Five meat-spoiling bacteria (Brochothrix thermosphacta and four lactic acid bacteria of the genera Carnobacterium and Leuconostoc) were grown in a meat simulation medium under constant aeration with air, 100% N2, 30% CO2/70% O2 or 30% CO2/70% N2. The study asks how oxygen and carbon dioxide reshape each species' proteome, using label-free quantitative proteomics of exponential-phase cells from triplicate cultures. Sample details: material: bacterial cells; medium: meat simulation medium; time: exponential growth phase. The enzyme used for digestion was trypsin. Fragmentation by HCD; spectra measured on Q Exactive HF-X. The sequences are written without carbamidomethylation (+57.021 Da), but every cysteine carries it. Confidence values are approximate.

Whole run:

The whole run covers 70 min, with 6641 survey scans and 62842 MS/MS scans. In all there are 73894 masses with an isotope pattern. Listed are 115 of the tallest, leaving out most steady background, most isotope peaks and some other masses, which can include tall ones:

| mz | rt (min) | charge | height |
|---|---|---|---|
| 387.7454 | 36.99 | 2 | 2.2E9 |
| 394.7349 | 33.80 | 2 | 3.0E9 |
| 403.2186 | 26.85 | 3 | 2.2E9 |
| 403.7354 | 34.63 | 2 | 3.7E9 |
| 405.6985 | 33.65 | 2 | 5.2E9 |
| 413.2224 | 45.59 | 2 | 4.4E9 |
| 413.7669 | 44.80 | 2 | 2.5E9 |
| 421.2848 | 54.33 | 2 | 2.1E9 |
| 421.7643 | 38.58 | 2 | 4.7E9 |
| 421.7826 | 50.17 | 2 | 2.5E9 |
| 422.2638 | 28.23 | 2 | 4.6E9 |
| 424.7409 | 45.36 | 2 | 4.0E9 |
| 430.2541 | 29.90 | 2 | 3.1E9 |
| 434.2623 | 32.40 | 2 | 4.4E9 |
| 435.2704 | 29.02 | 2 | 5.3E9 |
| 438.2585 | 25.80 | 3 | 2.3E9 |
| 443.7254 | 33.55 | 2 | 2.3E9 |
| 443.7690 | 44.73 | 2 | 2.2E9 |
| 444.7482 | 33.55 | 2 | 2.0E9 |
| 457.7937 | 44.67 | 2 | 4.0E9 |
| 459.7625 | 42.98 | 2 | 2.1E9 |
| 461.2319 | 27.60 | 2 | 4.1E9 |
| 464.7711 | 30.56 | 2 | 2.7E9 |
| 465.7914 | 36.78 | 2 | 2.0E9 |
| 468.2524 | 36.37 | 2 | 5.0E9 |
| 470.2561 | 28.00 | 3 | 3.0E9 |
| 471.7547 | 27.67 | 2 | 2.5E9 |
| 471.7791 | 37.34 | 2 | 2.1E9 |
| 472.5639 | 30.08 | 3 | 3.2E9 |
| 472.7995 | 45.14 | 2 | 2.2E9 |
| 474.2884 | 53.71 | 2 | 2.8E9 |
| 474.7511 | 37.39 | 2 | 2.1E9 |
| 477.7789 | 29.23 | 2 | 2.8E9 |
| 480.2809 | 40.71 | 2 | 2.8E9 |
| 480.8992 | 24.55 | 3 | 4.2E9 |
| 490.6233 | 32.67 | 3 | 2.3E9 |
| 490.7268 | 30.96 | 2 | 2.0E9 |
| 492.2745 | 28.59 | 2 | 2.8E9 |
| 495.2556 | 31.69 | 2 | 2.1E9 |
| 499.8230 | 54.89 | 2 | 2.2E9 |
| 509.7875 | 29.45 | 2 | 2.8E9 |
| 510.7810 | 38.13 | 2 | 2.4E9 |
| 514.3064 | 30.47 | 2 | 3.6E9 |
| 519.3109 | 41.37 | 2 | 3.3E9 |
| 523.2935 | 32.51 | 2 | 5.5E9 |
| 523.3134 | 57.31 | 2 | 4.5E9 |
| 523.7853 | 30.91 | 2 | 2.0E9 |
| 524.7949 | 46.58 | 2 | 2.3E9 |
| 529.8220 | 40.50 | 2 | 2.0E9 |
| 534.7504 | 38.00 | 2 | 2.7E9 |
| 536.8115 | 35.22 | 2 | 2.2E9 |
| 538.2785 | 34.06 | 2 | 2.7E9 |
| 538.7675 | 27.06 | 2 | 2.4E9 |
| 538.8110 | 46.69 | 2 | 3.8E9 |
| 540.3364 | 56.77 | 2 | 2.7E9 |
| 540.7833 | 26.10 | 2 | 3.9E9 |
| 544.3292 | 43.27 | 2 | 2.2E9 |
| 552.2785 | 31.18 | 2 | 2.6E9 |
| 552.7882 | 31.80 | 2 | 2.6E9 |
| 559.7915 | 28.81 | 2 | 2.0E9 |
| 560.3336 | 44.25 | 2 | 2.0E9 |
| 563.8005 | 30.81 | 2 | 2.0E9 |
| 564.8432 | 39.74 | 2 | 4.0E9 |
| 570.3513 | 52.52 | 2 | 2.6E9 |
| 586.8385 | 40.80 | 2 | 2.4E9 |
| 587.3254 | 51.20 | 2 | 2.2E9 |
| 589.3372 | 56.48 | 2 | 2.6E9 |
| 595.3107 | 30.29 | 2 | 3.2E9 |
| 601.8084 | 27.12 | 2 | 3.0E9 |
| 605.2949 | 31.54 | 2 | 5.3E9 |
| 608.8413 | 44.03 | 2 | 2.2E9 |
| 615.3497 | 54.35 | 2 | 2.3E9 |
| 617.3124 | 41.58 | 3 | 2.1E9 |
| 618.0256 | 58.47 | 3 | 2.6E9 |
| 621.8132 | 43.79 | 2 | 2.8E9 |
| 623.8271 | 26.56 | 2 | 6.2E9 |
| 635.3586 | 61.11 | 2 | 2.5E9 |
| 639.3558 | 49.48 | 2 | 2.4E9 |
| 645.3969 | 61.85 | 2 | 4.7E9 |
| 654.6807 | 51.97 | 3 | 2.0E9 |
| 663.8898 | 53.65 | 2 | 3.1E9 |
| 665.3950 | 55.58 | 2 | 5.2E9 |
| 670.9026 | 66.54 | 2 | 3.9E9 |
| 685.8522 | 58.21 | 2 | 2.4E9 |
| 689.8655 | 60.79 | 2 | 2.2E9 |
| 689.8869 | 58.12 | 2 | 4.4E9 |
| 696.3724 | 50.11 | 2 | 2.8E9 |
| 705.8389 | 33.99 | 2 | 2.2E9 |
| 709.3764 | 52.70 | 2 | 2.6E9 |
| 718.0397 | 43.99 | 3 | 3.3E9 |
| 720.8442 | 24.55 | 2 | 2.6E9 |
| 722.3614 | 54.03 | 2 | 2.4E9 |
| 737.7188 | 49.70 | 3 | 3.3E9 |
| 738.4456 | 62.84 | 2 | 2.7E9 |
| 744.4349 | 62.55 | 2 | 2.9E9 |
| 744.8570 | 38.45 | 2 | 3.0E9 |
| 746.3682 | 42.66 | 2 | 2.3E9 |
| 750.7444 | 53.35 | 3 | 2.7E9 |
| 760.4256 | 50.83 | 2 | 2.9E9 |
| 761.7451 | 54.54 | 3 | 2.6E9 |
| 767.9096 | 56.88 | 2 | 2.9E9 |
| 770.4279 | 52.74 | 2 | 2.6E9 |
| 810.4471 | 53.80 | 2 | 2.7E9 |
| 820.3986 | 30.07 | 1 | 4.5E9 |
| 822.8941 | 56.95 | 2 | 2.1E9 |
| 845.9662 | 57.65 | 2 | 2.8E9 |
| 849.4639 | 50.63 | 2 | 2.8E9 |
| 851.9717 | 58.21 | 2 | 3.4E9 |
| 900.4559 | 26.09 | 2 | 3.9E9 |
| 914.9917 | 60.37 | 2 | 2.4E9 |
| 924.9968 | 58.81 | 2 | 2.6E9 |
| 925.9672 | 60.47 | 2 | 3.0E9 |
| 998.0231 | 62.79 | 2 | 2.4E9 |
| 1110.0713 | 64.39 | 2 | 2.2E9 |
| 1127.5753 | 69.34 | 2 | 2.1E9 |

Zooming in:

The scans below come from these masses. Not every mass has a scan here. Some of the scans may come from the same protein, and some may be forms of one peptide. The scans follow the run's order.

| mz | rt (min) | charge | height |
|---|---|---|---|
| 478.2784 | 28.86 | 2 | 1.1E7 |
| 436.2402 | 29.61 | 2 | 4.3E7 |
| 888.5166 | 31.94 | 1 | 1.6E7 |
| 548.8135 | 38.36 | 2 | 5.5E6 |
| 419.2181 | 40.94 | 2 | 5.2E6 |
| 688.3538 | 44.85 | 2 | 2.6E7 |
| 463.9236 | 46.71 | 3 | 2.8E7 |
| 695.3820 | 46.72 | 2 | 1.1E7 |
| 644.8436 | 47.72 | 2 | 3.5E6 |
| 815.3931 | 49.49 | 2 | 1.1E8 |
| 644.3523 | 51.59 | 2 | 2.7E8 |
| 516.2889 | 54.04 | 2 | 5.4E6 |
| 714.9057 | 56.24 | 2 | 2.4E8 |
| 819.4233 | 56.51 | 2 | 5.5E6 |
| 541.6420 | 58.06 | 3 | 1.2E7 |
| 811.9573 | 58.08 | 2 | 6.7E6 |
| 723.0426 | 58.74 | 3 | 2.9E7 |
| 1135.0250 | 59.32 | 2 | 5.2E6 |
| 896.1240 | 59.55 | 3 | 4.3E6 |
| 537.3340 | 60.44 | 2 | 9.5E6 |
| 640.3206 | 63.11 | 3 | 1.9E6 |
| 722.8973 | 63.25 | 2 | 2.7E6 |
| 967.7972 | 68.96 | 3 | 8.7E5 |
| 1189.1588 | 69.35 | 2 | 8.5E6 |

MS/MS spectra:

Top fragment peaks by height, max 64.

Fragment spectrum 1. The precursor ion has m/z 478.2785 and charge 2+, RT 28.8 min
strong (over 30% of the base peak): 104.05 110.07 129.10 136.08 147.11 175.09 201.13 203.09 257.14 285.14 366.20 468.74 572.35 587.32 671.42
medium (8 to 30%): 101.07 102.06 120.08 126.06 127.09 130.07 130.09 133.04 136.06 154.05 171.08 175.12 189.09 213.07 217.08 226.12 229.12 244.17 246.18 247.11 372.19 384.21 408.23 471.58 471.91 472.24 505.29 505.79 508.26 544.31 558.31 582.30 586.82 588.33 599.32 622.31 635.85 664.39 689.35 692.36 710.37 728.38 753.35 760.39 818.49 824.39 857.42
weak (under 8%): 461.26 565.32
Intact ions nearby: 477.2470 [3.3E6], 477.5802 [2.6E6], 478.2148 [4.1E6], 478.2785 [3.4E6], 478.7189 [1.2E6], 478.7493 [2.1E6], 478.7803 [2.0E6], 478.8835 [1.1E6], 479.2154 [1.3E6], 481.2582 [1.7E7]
Top hit: HFVPAGTVK, probability 99%
Ions assigned: 110.07 (immonium H) | 120.08 (immonium F) | 129.10 (y1-H2O) | 130.09 (y1-NH3) | 147.11 (y1) | 226.12 (internal-PAG) | 246.18 (y2) | 257.14 (a2) | 285.14 (b2) | 366.20 (b3-H2O) | 384.21 (b3) | 572.35 (y6) | 671.42 (y7) | 692.36 (b7-H2O) | 710.37 (b7) | 818.49 (y8)

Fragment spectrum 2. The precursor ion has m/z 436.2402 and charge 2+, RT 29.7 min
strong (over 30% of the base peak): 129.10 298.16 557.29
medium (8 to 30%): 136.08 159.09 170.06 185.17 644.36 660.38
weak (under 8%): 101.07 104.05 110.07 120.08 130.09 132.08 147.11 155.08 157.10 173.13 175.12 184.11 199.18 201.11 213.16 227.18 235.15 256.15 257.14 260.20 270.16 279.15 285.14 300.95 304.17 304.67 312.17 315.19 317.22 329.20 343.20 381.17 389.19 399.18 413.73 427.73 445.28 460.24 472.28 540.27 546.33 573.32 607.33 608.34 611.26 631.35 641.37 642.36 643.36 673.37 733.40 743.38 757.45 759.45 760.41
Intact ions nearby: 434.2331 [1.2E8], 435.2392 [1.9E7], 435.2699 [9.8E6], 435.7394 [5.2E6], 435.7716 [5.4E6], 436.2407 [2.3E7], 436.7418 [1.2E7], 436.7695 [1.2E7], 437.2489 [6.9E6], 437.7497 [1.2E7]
Top hit: WKPMPGR, probability 85% or other, probability 15%
Ions assigned: 104.05 (immonium M) | 155.08 (internal-PG) | 159.09 (immonium W) | 175.12 (y1) | 279.15 (y5^2+) | 298.16 (b2-NH3) | 312.17 (y3-NH3) | 315.19 (b2) | 329.20 (y3) | 343.20 (y6^2+) | 427.73 (precursor-NH3^2+) | 460.24 (y4) | 540.27 (y5-NH3) | 557.29 (y5)
Probably co-isolated: IVNTQGLK, charge 2, m/z 436.77; its peaks: 147.11 (y1) | 213.16 (b2) | 260.20 (y2) | 317.22 (y3) | 546.33 (y5) | 660.38 (y6) | 759.45 (y7)

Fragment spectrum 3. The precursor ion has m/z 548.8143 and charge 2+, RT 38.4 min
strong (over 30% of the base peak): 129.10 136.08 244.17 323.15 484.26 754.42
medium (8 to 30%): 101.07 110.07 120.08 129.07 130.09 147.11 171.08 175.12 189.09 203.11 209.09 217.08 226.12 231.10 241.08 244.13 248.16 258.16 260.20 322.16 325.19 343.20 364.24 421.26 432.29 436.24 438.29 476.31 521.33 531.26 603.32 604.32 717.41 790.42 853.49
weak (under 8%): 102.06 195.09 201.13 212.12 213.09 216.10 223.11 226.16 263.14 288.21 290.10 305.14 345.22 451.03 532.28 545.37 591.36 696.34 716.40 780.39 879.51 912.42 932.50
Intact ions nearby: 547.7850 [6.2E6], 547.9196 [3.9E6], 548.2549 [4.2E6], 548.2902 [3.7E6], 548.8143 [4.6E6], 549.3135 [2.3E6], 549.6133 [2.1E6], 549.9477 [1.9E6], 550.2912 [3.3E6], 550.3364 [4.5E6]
Top hit: DKVYVFTPK, probability 99%
Ions assigned: 120.08 (immonium F) | 129.10 (y1-H2O) | 130.09 (y1-NH3) | 136.08 (immonium Y) | 147.11 (y1) | 226.12 (b2-H2O) | 226.16 (y2-H2O) | 244.13 (b2) | 244.17 (y2) | 325.19 (b3-H2O) | 343.20 (b3) | 345.22 (y3) | 591.36 (y5) | 754.42 (y6) | 853.49 (y7) | 932.50 (b8-H2O)

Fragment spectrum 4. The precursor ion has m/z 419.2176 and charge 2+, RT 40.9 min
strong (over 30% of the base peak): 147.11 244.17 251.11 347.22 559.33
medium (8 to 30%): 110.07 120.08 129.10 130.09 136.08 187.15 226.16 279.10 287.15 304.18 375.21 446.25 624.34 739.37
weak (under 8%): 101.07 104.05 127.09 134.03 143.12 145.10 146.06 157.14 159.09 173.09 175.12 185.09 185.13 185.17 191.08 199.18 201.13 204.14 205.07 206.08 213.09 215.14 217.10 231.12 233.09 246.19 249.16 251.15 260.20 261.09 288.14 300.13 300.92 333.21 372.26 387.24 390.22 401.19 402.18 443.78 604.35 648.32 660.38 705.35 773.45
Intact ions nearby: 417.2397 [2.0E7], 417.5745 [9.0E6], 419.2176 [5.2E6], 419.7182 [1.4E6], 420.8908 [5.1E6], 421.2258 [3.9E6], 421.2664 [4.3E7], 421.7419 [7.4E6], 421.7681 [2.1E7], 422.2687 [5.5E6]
Top hit: DYIAMPK, probability 99%
Ions assigned: 104.05 (immonium M) | 129.10 (y1-H2O) | 130.09 (y1-NH3) | 136.08 (immonium Y) | 147.11 (y1) | 157.14 (internal-IA-CO) | 185.13 (internal-IA) | 226.16 (y2-H2O) | 244.17 (y2) | 251.11 (a2) | 261.09 (b2-H2O) | 279.10 (b2) | 375.21 (y3) | 446.25 (y4) | 559.33 (y5)

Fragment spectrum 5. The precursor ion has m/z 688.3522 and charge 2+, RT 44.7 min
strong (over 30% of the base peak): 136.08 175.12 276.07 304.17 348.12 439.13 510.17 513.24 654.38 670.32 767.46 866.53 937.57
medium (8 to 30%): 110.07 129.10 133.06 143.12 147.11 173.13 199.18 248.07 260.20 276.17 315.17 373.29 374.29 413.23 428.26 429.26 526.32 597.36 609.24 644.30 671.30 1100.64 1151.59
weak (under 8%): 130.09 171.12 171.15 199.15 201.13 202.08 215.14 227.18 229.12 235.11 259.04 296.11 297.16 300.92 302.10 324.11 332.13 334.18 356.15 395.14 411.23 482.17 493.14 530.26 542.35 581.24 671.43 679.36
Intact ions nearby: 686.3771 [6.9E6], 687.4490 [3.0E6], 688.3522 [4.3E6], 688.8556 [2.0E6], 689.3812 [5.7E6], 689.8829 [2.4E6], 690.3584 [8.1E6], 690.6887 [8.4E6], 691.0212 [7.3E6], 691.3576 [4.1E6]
Top hit: DCYAVLGAIHTR, probability 99%
Ions assigned: 110.07 (immonium H) | 136.08 (immonium Y) | 143.12 (internal-AV-CO) | 171.12 (internal-AV) | 175.12 (y1) | 235.11 (internal-YA) | 248.07 (a2) | 276.07 (b2) | 276.17 (y2) | 296.11 (internal-CY-CO) | 324.11 (internal-CY) | 334.18 (internal-YAV) | 395.14 (internal-CYA) | 413.23 (y3) | 439.13 (b3) | 482.17 (a4) | 510.17 (b4) | 526.32 (y4) | 581.24 (a5) | 597.36 (y5) | 609.24 (b5) | 654.38 (y6) | 767.46 (y7) | 866.53 (y8) | 937.57 (y9) | 1100.64 (y10)

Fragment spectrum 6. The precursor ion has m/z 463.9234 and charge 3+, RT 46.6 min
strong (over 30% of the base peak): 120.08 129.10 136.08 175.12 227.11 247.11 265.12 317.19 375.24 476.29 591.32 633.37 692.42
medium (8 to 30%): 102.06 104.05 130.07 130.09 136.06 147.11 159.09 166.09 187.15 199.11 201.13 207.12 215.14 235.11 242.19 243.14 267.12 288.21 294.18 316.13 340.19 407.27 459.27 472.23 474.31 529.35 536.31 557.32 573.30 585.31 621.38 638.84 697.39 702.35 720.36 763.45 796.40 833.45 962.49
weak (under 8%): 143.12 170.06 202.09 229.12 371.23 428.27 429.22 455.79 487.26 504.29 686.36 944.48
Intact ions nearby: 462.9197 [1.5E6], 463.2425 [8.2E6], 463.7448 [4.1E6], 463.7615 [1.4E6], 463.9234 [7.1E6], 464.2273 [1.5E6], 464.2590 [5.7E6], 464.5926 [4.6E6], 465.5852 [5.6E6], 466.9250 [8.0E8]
Top hit: IKWELEDTSLR, probability 99%
Ions assigned: 102.06 (immonium E) | 159.09 (immonium W) | 175.12 (y1) | 242.19 (b2) | 288.21 (y2) | 375.24 (y3) | 428.27 (b3) | 429.22 (internal-WEL) | 459.27 (y4-NH3) | 476.29 (y4) | 557.32 (b4) | 573.30 (y5-H2O) | 591.32 (y5) | 638.84 (y10^2+) | 702.35 (y6-H2O) | 720.36 (y6) | 833.45 (y7) | 944.48 (y8-H2O) | 962.49 (y8)

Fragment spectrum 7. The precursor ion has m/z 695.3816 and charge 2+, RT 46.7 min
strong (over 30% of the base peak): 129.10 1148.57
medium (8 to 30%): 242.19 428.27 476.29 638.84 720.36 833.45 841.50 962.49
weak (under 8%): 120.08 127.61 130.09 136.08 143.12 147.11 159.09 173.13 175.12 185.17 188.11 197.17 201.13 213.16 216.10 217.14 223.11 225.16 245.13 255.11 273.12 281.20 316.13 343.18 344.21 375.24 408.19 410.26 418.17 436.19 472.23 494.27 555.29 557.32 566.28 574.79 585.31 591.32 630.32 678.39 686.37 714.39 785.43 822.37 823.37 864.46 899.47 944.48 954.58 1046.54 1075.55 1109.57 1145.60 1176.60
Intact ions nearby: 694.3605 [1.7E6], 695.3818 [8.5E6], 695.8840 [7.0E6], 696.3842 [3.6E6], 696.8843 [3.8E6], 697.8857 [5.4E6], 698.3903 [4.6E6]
The same neutral mass as scan 6, at another charge and at about the same time. The peaks in common include scan 6's y1, y3, y4, y5, y6, y7, y8 and y10^2+.
Top hit: IKWELEDTSLR, probability 99%
Ions assigned: 159.09 (immonium W) | 173.13 (internal-SL-CO) | 175.12 (y1) | 201.13 (internal-SL) | 225.16 (b2-NH3) | 242.19 (b2) | 316.13 (internal-WE) | 375.24 (y3) | 410.26 (b3-H2O) | 428.27 (b3) | 476.29 (y4) | 557.32 (b4) | 566.28 (y9-NH3^2+) | 574.79 (y9^2+) | 591.32 (y5) | 630.32 (y10-NH3^2+) | 638.84 (y10^2+) | 686.37 (precursor-H2O^2+) | 720.36 (y6) | 833.45 (y7) | 944.48 (y8-H2O) | 962.49 (y8) | 1148.57 (y9)
Probably co-isolated: MIVFNAPVQQDK, charge 2, m/z 695.37; its peaks: 147.11 (y1) | 245.13 (b2) | 344.21 (b3) | 714.39 (y6) | 785.43 (y7) | 899.47 (y8) | 1046.54 (y9) | 1145.60 (y10)

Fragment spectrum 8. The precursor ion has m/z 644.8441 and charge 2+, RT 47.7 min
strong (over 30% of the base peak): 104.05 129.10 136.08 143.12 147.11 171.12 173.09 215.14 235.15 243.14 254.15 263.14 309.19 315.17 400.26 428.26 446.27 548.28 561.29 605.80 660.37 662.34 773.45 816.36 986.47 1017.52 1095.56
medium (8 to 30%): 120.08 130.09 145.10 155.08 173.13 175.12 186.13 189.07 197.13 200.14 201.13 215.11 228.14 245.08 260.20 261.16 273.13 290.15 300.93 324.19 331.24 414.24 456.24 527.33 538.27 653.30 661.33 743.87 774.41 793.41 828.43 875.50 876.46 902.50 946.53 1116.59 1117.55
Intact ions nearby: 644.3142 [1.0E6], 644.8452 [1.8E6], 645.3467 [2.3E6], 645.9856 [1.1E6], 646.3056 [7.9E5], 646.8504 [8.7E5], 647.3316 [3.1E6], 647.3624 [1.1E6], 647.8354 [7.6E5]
Top hit: ATVDELVDN(deam)AIK, probability 99%
Ions assigned: 129.10 (y1-H2O) | 130.09 (y1-NH3) | 145.10 (a2) | 147.11 (y1) | 155.08 (b2-H2O) | 173.09 (b2) | 254.15 (b3-H2O) | 260.20 (y2) | 331.24 (y3) | 428.26 (y4-H2O) | 446.27 (y4) | 561.29 (y5) | 660.37 (y6) | 773.45 (y7) | 902.50 (y8) | 1017.52 (y9) | 1116.59 (y10)

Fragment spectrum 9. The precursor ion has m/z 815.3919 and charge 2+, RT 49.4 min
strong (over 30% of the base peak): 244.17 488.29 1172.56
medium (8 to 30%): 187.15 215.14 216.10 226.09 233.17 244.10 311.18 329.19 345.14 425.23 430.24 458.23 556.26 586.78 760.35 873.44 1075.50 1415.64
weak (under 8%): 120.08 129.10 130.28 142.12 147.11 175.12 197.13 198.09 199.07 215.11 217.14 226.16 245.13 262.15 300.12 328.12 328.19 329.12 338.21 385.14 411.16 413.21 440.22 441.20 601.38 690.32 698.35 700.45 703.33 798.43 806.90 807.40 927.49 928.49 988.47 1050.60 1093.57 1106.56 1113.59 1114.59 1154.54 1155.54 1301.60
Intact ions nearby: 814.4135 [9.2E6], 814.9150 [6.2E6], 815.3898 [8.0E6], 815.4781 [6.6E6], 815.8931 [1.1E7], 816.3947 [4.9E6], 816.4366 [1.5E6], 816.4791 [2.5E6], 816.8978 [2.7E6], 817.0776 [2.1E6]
Top hit: ITNEPSDLGFMYSR, probability 99%
Ions assigned: 120.08 (immonium F) | 175.12 (y1) | 187.15 (a2) | 197.13 (b2-H2O) | 198.09 (internal-TN-H2O) | 215.14 (b2) | 216.10 (internal-TN) | 226.09 (internal-NE-H2O) | 244.10 (internal-NE) | 262.15 (y2) | 300.12 (internal-PSD) | 311.18 (b3-H2O) | 329.19 (b3) | 345.14 (internal-TNE) | 413.21 (internal-PSDL) | 430.24 (a4) | 440.22 (b4-H2O) | 441.20 (b4-NH3) | 458.23 (b4) | 556.26 (y4) | 586.78 (y10^2+) | 703.33 (y5) | 760.35 (y6) | 873.44 (y7) | 988.47 (y8) | 1075.50 (y9) | 1154.54 (y10-H2O) | 1155.54 (y10-NH3) | 1172.56 (y10) | 1301.60 (y11) | 1415.64 (y12)

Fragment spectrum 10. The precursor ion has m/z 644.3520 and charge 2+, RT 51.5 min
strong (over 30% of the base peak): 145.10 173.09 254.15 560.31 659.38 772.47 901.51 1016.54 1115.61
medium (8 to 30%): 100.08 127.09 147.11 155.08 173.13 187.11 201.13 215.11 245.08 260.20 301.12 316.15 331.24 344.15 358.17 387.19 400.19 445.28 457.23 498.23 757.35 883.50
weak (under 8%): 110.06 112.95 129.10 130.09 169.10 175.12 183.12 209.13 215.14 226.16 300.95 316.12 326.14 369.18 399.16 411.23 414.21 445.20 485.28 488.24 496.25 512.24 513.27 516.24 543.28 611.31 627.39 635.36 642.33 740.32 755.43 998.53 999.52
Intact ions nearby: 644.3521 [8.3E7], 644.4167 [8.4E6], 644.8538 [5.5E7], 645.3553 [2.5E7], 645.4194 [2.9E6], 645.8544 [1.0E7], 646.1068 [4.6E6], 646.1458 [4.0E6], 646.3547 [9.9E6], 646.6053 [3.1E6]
Compared with scan 8, this peptide measures about 0.98 Da lighter. The peaks in common include scan 8's b2, y1, y2 and y3. Shifted by that mass: that scan's y4 to 445.28, y5 to 560.31, y6 to 659.38, y7 to 772.47, y8 to 901.51.
Top hit: ATVDELVDNAIK, probability 99%
Ions assigned: 129.10 (y1-H2O) | 130.09 (y1-NH3) | 145.10 (a2) | 147.11 (y1) | 155.08 (b2-H2O) | 173.09 (b2) | 173.13 (internal-TV-CO) | 183.12 (internal-TV-H2O) | 187.11 (internal-VD-CO) | 201.13 (internal-TV) | 215.11 (internal-VD) | 245.08 (internal-DE) | 254.15 (b3-H2O) | 260.20 (y2) | 301.12 (internal-DNA) | 316.15 (internal-TVD) | 326.14 (internal-VDE-H2O) | 331.24 (y3) | 344.15 (internal-VDE) | 358.17 (internal-DEL) | 369.18 (b4-H2O) | 387.19 (b4) | 400.19 (internal-VDNA) | 414.21 (internal-DNAI) | 445.28 (y4) | 457.23 (internal-VDEL) | 488.24 (a5) | 498.23 (b5-H2O) | 516.24 (b5) | 543.28 (y5-NH3) | 560.31 (y5) | 611.31 (b6-H2O) | 659.38 (y6) | 772.47 (y7) | 883.50 (y8-H2O) | 901.51 (y8) | 998.53 (y9-H2O) | 999.52 (y9-NH3) | 1016.54 (y9) | 1115.61 (y10)

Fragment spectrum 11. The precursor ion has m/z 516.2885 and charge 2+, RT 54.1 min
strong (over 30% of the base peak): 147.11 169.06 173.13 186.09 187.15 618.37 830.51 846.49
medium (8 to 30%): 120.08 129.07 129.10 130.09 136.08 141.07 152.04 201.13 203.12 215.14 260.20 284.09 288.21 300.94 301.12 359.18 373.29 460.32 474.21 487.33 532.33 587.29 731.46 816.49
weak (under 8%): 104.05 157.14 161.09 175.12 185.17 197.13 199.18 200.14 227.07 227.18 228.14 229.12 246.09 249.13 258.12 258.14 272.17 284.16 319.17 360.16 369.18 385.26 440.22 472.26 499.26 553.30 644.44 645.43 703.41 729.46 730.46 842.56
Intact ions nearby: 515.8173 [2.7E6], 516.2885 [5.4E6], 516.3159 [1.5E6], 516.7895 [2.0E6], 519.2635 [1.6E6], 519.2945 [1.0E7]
Top hit: GQDLMNLLK, probability 99%
Ions assigned: 104.05 (immonium M) | 129.10 (y1-H2O) | 130.09 (y1-NH3) | 147.11 (y1) | 169.06 (b2-NH3) | 186.09 (b2) | 260.20 (y2) | 284.09 (b3-NH3) | 301.12 (b3) | 359.18 (internal-LMN) | 360.16 (internal-DLM) | 373.29 (y3) | 474.21 (internal-DLMN) | 487.33 (y4) | 618.37 (y5) | 731.46 (y6) | 846.49 (y7)

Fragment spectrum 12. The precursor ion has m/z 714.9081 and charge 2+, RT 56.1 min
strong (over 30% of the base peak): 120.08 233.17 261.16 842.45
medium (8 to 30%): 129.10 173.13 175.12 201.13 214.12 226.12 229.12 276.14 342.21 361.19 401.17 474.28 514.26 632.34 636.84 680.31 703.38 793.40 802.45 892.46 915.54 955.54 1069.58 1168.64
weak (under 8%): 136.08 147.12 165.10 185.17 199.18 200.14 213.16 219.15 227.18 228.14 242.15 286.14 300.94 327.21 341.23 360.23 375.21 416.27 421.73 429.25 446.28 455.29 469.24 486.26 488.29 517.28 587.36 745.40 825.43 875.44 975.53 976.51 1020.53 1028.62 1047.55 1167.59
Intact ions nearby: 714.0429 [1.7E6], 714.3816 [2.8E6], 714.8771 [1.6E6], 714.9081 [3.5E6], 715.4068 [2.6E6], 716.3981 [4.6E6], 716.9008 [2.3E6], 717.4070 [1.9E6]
Top hit: IFVNLPVENLDR, probability 99%
Ions assigned: 120.08 (immonium F) | 175.12 (y1) | 200.14 (internal-NL-CO) | 201.13 (internal-VE-CO) | 214.12 (internal-VN) | 228.14 (internal-NL) | 229.12 (internal-VE) | 233.17 (a2) | 261.16 (b2) | 327.21 (internal-VNL) | 360.23 (b3) | 361.19 (internal-FVN) | 421.73 (y7^2+) | 446.28 (a4) | 474.28 (b4) | 517.28 (y4) | 587.36 (b5) | 745.40 (y6) | 842.45 (y7) | 955.54 (y8) | 1069.58 (y9) | 1168.64 (y10)
Probably co-isolated: GDLDILVATDVAAR, charge 2, m/z 714.90; its peaks: 286.14 (b3) | 401.17 (b4) | 416.27 (y4) | 514.26 (b5) | 632.34 (y6) | 703.38 (y7) | 802.45 (y8) | 915.54 (y9) | 1028.62 (y10)

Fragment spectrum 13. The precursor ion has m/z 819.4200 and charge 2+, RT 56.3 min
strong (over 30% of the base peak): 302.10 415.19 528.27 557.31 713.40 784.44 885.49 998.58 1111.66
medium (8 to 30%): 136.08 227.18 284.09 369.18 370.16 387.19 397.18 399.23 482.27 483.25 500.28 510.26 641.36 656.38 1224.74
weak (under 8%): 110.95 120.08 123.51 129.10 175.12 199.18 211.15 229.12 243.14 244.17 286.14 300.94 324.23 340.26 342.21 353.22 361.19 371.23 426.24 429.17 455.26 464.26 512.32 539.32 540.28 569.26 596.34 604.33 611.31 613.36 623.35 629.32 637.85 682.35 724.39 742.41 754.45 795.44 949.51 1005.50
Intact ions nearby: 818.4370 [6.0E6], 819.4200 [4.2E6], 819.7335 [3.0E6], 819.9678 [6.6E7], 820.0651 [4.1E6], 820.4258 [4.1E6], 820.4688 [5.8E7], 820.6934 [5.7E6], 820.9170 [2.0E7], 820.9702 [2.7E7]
Top hit: EFSPEVAM(ox)LVDGVTK, probability 55% or other, probability 45%
Ions assigned: 120.08 (immonium F) | 629.32 (y12-NH3^2+) | 637.85 (y12^2+) | 949.51 (y9)

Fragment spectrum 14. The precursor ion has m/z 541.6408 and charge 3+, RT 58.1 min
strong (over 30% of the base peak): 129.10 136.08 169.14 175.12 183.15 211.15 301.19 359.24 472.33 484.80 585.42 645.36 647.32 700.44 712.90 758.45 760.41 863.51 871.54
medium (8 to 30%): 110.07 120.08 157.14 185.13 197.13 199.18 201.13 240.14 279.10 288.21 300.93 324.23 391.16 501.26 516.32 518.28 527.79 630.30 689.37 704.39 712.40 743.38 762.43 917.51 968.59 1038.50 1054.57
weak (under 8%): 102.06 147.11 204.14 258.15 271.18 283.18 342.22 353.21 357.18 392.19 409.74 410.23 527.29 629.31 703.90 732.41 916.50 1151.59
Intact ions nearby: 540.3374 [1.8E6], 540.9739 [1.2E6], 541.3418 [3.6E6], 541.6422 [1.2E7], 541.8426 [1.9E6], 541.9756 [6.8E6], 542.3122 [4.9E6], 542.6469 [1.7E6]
Top hit: KQFNEIYDLLAIR, probability 99%
Ions assigned: 102.06 (immonium E) | 120.08 (immonium F) | 136.08 (immonium Y) | 157.14 (internal-LA-CO) | 175.12 (y1) | 185.13 (internal-LA) | 240.14 (b2-NH3) | 271.18 (y2-NH3) | 279.10 (internal-YD) | 288.21 (y2) | 342.22 (y3-NH3) | 359.24 (y3) | 391.16 (internal-FNE) | 392.19 (internal-IYD) | 472.33 (y4) | 501.26 (b4-NH3) | 518.28 (b4) | 585.42 (y5) | 629.31 (b5-H2O) | 630.30 (b5-NH3) | 647.32 (b5) | 700.44 (y6) | 732.41 (a6) | 743.38 (b6-NH3) | 760.41 (b6) | 863.51 (y7) | 1038.50 (b8) | 1151.59 (b9)

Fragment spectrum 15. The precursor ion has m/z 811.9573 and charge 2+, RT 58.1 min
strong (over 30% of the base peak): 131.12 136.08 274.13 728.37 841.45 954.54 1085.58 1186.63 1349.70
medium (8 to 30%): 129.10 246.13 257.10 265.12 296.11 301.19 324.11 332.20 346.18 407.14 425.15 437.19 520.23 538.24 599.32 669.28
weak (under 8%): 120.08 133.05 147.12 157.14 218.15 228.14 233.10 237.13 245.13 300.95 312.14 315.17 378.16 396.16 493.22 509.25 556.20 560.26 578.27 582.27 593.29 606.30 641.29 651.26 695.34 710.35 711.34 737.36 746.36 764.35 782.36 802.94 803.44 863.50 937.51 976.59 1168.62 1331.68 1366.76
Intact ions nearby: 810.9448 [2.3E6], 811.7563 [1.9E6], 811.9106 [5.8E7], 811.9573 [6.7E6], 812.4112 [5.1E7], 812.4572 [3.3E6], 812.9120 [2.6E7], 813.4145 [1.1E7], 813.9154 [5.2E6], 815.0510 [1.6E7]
Top hit: KQFNEIYDLLAIR, probability 90%
Ions assigned: 120.08 (immonium F) | 136.08 (immonium Y) | 802.94 (precursor-H2O^2+) | 803.44 (precursor-NH3^2+) | 863.50 (y7) | 976.59 (y8) | 1349.70 (y11-NH3) | 1366.76 (y11)

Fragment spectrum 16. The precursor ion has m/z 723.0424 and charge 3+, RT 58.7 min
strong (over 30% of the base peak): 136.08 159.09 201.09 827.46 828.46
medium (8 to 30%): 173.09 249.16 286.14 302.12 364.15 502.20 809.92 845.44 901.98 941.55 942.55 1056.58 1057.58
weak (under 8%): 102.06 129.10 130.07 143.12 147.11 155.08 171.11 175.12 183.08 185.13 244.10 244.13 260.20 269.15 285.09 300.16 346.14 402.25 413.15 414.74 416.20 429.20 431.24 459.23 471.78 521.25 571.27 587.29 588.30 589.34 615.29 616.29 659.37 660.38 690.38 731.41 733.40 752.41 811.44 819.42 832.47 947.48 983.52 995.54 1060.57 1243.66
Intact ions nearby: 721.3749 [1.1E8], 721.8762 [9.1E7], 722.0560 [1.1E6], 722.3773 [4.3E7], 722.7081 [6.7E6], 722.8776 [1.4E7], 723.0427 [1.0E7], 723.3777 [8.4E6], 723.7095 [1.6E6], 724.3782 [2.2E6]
Top hit: EAYIADSIDKIQESVDELK as its M+1 isotope, probability 99%
Ions assigned: 102.06 (a1) | 129.10 (y1-H2O) | 136.08 (immonium Y) | 147.11 (y1) | 173.09 (a2) | 183.08 (b2-H2O) | 201.09 (b2) | 260.20 (y2) | 300.16 (internal-IAD) | 346.14 (b3-H2O) | 364.15 (b3) | 459.23 (b4-H2O) | 690.38 (y6) | 752.41 (y13^2+) | 809.92 (y14^2+) | 819.42 (y7) | 845.44 (y15^2+) | 901.98 (y16^2+) | 947.48 (y8) | 983.52 (y17^2+) | 1060.57 (y9)

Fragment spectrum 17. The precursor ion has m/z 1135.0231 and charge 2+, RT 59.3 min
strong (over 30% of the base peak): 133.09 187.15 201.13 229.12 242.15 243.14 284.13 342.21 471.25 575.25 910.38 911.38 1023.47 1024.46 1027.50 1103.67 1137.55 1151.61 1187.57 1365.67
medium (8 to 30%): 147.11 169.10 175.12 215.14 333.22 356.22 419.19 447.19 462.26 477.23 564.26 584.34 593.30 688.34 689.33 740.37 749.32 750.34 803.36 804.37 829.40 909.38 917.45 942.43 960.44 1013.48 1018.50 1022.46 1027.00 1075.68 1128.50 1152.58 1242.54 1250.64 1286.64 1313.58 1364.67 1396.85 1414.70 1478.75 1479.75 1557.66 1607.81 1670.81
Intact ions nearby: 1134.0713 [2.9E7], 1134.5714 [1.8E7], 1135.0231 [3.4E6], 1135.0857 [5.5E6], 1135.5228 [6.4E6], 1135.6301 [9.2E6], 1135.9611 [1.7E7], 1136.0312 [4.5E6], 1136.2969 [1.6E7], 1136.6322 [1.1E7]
Top hit: DIIELQDEANDASDFMESVK, probability 99%
Ions assigned: 147.11 (y1) | 201.13 (a2) | 229.12 (b2) | 333.22 (y3) | 342.21 (b3) | 356.22 (internal-IIE) | 462.26 (y4) | 471.25 (b4) | 584.34 (b5) | 593.30 (y5) | 740.37 (y6) | 942.43 (y8) | 1013.48 (y9) | 1027.50 (b9) | 1128.50 (y10) | 1242.54 (y11) | 1313.58 (y12) | 1557.66 (y14)

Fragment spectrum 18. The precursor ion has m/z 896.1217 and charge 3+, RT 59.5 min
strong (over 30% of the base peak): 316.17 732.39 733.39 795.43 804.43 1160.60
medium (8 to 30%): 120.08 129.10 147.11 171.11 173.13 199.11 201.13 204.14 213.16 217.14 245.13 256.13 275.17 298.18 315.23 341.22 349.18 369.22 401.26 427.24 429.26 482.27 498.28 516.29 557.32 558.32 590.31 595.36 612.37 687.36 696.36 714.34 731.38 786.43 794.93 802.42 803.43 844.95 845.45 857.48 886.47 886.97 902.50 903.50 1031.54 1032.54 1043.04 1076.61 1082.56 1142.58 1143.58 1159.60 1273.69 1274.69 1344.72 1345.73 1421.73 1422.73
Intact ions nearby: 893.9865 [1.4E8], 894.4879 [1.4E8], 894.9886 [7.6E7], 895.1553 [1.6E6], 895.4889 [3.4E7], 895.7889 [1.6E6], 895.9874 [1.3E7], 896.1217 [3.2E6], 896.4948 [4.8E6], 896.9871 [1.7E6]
Top hit: GDVSELPSGAGPLDFAFNIHTEIGNK as its M+1 isotope, probability 40% or other, probability 60%
Ions assigned: 120.08 (immonium F) | 147.11 (y1) | 1043.04 (y20^2+)

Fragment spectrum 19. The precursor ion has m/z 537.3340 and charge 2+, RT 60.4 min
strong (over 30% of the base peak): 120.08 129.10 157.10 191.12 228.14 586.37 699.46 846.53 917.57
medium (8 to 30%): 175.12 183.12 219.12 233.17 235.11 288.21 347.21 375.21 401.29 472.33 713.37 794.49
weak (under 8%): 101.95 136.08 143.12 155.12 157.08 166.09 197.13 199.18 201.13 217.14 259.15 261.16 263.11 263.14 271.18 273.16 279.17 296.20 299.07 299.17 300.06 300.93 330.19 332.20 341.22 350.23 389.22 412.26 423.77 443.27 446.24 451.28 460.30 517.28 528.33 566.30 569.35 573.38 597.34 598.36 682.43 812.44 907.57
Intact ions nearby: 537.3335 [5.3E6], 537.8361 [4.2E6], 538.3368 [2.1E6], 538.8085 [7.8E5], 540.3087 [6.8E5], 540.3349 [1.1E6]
Top hit: GVAFLNAILR, probability 90% or GVAFLNALLR, probability 10%
I/L variants: identical fragment masses.
Ions assigned (first sequence): 120.08 (immonium F) | 129.10 (a2) | 157.10 (b2) | 175.12 (y1) | 191.12 (internal-AF-CO) | 219.12 (internal-AF) | 228.14 (b3) | 233.17 (internal-FL-CO) | 261.16 (internal-FL) | 271.18 (y2-NH3) | 288.21 (y2) | 299.17 (internal-LNA) | 332.20 (internal-AFL) | 347.21 (a4) | 350.23 (y6^2+) | 375.21 (b4) | 401.29 (y3) | 412.26 (internal-LNAI) | 423.77 (y7^2+) | 446.24 (internal-AFLN) | 472.33 (y4) | 528.33 (precursor-H2O^2+) | 569.35 (y5-NH3) | 586.37 (y5) | 682.43 (y6-NH3) | 699.46 (y6) | 846.53 (y7) | 917.57 (y8)

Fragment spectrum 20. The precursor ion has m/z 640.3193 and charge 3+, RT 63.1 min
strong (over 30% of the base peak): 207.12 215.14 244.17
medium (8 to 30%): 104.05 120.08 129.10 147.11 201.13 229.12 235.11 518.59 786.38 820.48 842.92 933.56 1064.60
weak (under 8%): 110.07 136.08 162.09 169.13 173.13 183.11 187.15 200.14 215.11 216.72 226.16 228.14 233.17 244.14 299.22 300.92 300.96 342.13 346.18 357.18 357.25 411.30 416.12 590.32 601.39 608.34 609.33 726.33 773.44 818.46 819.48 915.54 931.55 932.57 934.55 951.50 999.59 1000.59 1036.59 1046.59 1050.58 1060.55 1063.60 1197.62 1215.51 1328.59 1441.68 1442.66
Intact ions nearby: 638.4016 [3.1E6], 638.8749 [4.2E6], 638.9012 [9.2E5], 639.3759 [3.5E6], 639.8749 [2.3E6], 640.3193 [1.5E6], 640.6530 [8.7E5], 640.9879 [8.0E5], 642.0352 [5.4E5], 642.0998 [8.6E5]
Top hit: SFIDQMHTWGDMLLPK, probability 99%
Ions assigned: 104.05 (immonium M) | 110.07 (immonium H) | 120.08 (immonium F) | 129.10 (y1-H2O) | 147.11 (y1) | 207.12 (a2) | 226.16 (y2-H2O) | 235.11 (b2) | 244.17 (y2) | 357.25 (y3) | 590.32 (y10-H2O^2+) | 601.39 (y5) | 773.44 (y7) | 786.38 (y13^2+) | 842.92 (y14^2+) | 1060.55 (y9) | 1197.62 (y10)

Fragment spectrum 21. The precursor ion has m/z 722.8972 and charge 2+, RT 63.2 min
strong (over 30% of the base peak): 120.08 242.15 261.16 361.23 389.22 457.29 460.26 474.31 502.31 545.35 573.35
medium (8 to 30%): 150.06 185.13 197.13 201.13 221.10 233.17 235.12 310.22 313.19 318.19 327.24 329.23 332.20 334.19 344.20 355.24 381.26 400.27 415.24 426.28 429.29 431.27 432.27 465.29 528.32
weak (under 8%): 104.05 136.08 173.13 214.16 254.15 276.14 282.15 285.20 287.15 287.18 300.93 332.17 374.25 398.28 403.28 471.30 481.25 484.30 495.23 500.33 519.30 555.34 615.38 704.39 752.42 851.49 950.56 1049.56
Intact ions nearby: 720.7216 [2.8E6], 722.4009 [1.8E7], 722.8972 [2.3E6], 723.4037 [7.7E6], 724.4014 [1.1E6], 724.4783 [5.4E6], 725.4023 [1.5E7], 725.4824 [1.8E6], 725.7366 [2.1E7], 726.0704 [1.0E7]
Top hit: SLMYVVMGVPHVL, probability 70% or other, probability 30%
Ions assigned: 104.05 (immonium M) | 136.08 (immonium Y) | 173.13 (a2) | 201.13 (b2) | 332.17 (b3) | 465.29 (y4) | 495.23 (b4) | 752.42 (y7) | 851.49 (y8) | 950.56 (y9)

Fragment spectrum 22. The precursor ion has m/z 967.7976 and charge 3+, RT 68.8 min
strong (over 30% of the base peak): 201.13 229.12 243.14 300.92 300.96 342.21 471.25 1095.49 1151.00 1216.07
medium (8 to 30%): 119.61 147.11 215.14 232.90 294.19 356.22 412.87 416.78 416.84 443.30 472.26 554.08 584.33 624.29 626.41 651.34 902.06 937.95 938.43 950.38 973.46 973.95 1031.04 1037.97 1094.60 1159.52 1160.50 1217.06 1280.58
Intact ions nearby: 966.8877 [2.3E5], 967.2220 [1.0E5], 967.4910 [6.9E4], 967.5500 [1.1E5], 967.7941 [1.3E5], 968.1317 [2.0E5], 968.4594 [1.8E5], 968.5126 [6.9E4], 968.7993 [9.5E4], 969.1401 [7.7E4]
Relative to scan 17, the neutral mass is about 632.34 Da heavier. Recurring here: scan 17's b2, b3, b4, b5 and y1. Shifted by that mass: that scan's y4 to 1094.60 (y9 here).
Top hit: DIIELQDEANDASDFMESVKEDIFK, probability 90%
Ions assigned: 147.11 (y1) | 201.13 (a2) | 215.14 (internal-IE-CO) | 229.12 (b2) | 243.14 (internal-IE) | 294.19 (y2) | 342.21 (b3) | 356.22 (internal-IIE) | 471.25 (b4) | 584.33 (b5) | 651.34 (y5) | 937.95 (y16^2+) | 973.46 (y17^2+) | 1037.97 (y18^2+) | 1094.60 (y9) | 1095.49 (y19^2+) | 1151.00 (y20-NH3^2+) | 1159.52 (y20^2+) | 1216.07 (y21^2+) | 1280.58 (y22^2+)

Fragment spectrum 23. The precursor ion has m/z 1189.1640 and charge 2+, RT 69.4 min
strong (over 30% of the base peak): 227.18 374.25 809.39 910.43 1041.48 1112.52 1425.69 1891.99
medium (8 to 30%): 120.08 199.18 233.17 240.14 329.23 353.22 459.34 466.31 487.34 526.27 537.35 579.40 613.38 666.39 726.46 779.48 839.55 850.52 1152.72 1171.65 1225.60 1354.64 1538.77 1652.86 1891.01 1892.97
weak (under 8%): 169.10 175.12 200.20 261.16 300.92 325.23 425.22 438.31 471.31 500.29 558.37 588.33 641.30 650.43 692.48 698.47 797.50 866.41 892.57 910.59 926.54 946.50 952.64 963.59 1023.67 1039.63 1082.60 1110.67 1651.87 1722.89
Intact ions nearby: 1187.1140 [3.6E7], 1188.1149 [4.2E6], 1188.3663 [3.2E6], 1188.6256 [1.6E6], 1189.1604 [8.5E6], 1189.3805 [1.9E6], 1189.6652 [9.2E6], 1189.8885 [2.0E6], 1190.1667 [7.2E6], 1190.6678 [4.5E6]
Top hit: LIFIPAALLAELAMTPADTSYR, probability 99%
Ions assigned: 120.08 (immonium F) | 169.10 (internal-PA) | 175.12 (y1) | 199.18 (a2) | 227.18 (b2) | 233.17 (internal-IF-CO) | 240.14 (internal-PAA) | 261.16 (internal-IF) | 353.22 (internal-IPAA) | 374.25 (b3) | 425.22 (y3) | 459.34 (a4) | 466.31 (internal-PAALL) | 471.31 (internal-IFIP) | 487.34 (b4) | 526.27 (y4) | 537.35 (internal-PAALLA) | 641.30 (y5) | 698.47 (a7) | 726.46 (b7) | 809.39 (y7) | 839.55 (b8) | 910.43 (y8) | 952.64 (b9) | 1023.67 (b10) | 1041.48 (y9) | 1112.52 (y10) | 1152.72 (b11) | 1225.60 (y11) | 1354.64 (y12) | 1425.69 (y13) | 1538.77 (y14) | 1651.87 (y15) | 1652.86 (y15 isotope) | 1722.89 (y16)

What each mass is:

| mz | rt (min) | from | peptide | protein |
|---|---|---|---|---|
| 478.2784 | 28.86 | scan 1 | HFVPAGTVK | MptD family putative ECF transporter S component (A0AAW9JTL2) |
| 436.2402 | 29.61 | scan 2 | WKPMPGR | GTP diphosphokinase (A0AAW9JR63) |
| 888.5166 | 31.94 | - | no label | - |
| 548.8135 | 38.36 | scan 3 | DKVYVFTPK | GTP diphosphokinase (A0AAW9JR63) |
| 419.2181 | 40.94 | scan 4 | DYIAMPK | GTP diphosphokinase (A0AAW9JR63) |
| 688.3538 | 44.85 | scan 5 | DCYAVLGAIHTR | GTP diphosphokinase (A0AAW9JR63) |
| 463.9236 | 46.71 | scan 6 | IKWELEDTSLR | GTP diphosphokinase (A0AAW9JR63) |
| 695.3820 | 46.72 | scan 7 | IKWELEDTSLR | GTP diphosphokinase (A0AAW9JR63) |
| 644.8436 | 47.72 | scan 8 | ATVDELVDN(deam)AIK | VOC family protein (A0AAW9JXI1) |
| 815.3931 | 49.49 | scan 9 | ITNEPSDLGFMYSR | VOC family protein (A0AAW9JXI1) |
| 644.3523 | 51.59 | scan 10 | ATVDELVDNAIK | VOC family protein (A0AAW9JXI1) |
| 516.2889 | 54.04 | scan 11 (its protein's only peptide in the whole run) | GQDLMNLLK | agaV (rests on one peptide) |
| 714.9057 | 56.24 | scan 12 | IFVNLPVENLDR | VOC family protein (A0AAW9JXI1) |
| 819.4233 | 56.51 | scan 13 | EFSPEVAM(ox)LVDGVTK (uncertain) | GTP diphosphokinase (A0AAW9JR63), if the peptide is right |
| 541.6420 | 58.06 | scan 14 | KQFNEIYDLLAIR | GTP diphosphokinase (A0AAW9JR63) |
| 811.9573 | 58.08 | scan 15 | KQFNEIYDLLAIR | GTP diphosphokinase (A0AAW9JR63) |
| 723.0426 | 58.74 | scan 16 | EAYIADSIDKIQESVDELK as its M+1 isotope | GTP diphosphokinase (A0AAW9JR63) |
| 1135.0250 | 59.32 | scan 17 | DIIELQDEANDASDFMESVK | GTP diphosphokinase (A0AAW9JR63) |
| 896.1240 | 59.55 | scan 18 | GDVSELPSGAGPLDFAFNIHTEIGNK as its M+1 isotope (only a guess) | GTP diphosphokinase (A0AAW9JR63), if the peptide is right |
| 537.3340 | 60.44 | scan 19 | GVAFLNAILR | MptD family putative ECF transporter S component (A0AAW9JTL2) |
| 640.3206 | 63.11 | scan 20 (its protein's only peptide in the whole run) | SFIDQMHTWGDMLLPK | recO (rests on one peptide) |
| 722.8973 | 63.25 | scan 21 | SLMYVVMGVPHVL (uncertain) | MptD family putative ECF transporter S component (A0AAW9JTL2), if the peptide is right |
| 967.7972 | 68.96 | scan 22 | DIIELQDEANDASDFMESVKEDIFK | GTP diphosphokinase (A0AAW9JR63) |
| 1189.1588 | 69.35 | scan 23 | LIFIPAALLAELAMTPADTSYR | MptD family putative ECF transporter S component (A0AAW9JTL2) |

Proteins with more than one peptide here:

- Scans 1, 19 and 23: 3 peptides of MptD family putative ECF transporter S component (RAK27_16175, A0AAW9JTL2). These scans cover residues 68-77, 91-112 and 195-203 of its 204 residues. Scan 21 may belong here too.
- Scans 2, 3, 4, 5, 6, 7, 14, 15, 16, 17 and 22: 9 peptides of GTP diphosphokinase (RAK27_05020, A0AAW9JR63). These scans cover residues 183-193, 215-233, 257-269, 277-295, 298-304 and 368-401 of its 736 residues. Scans 13 and 18 may belong here too.
- Scans 8, 9, 10 and 12: 3 peptides of VOC family protein (RAK27_16720, A0AAW9JXI1). These scans cover residues 8-19, 86-97 and 102-115 of its 138 residues.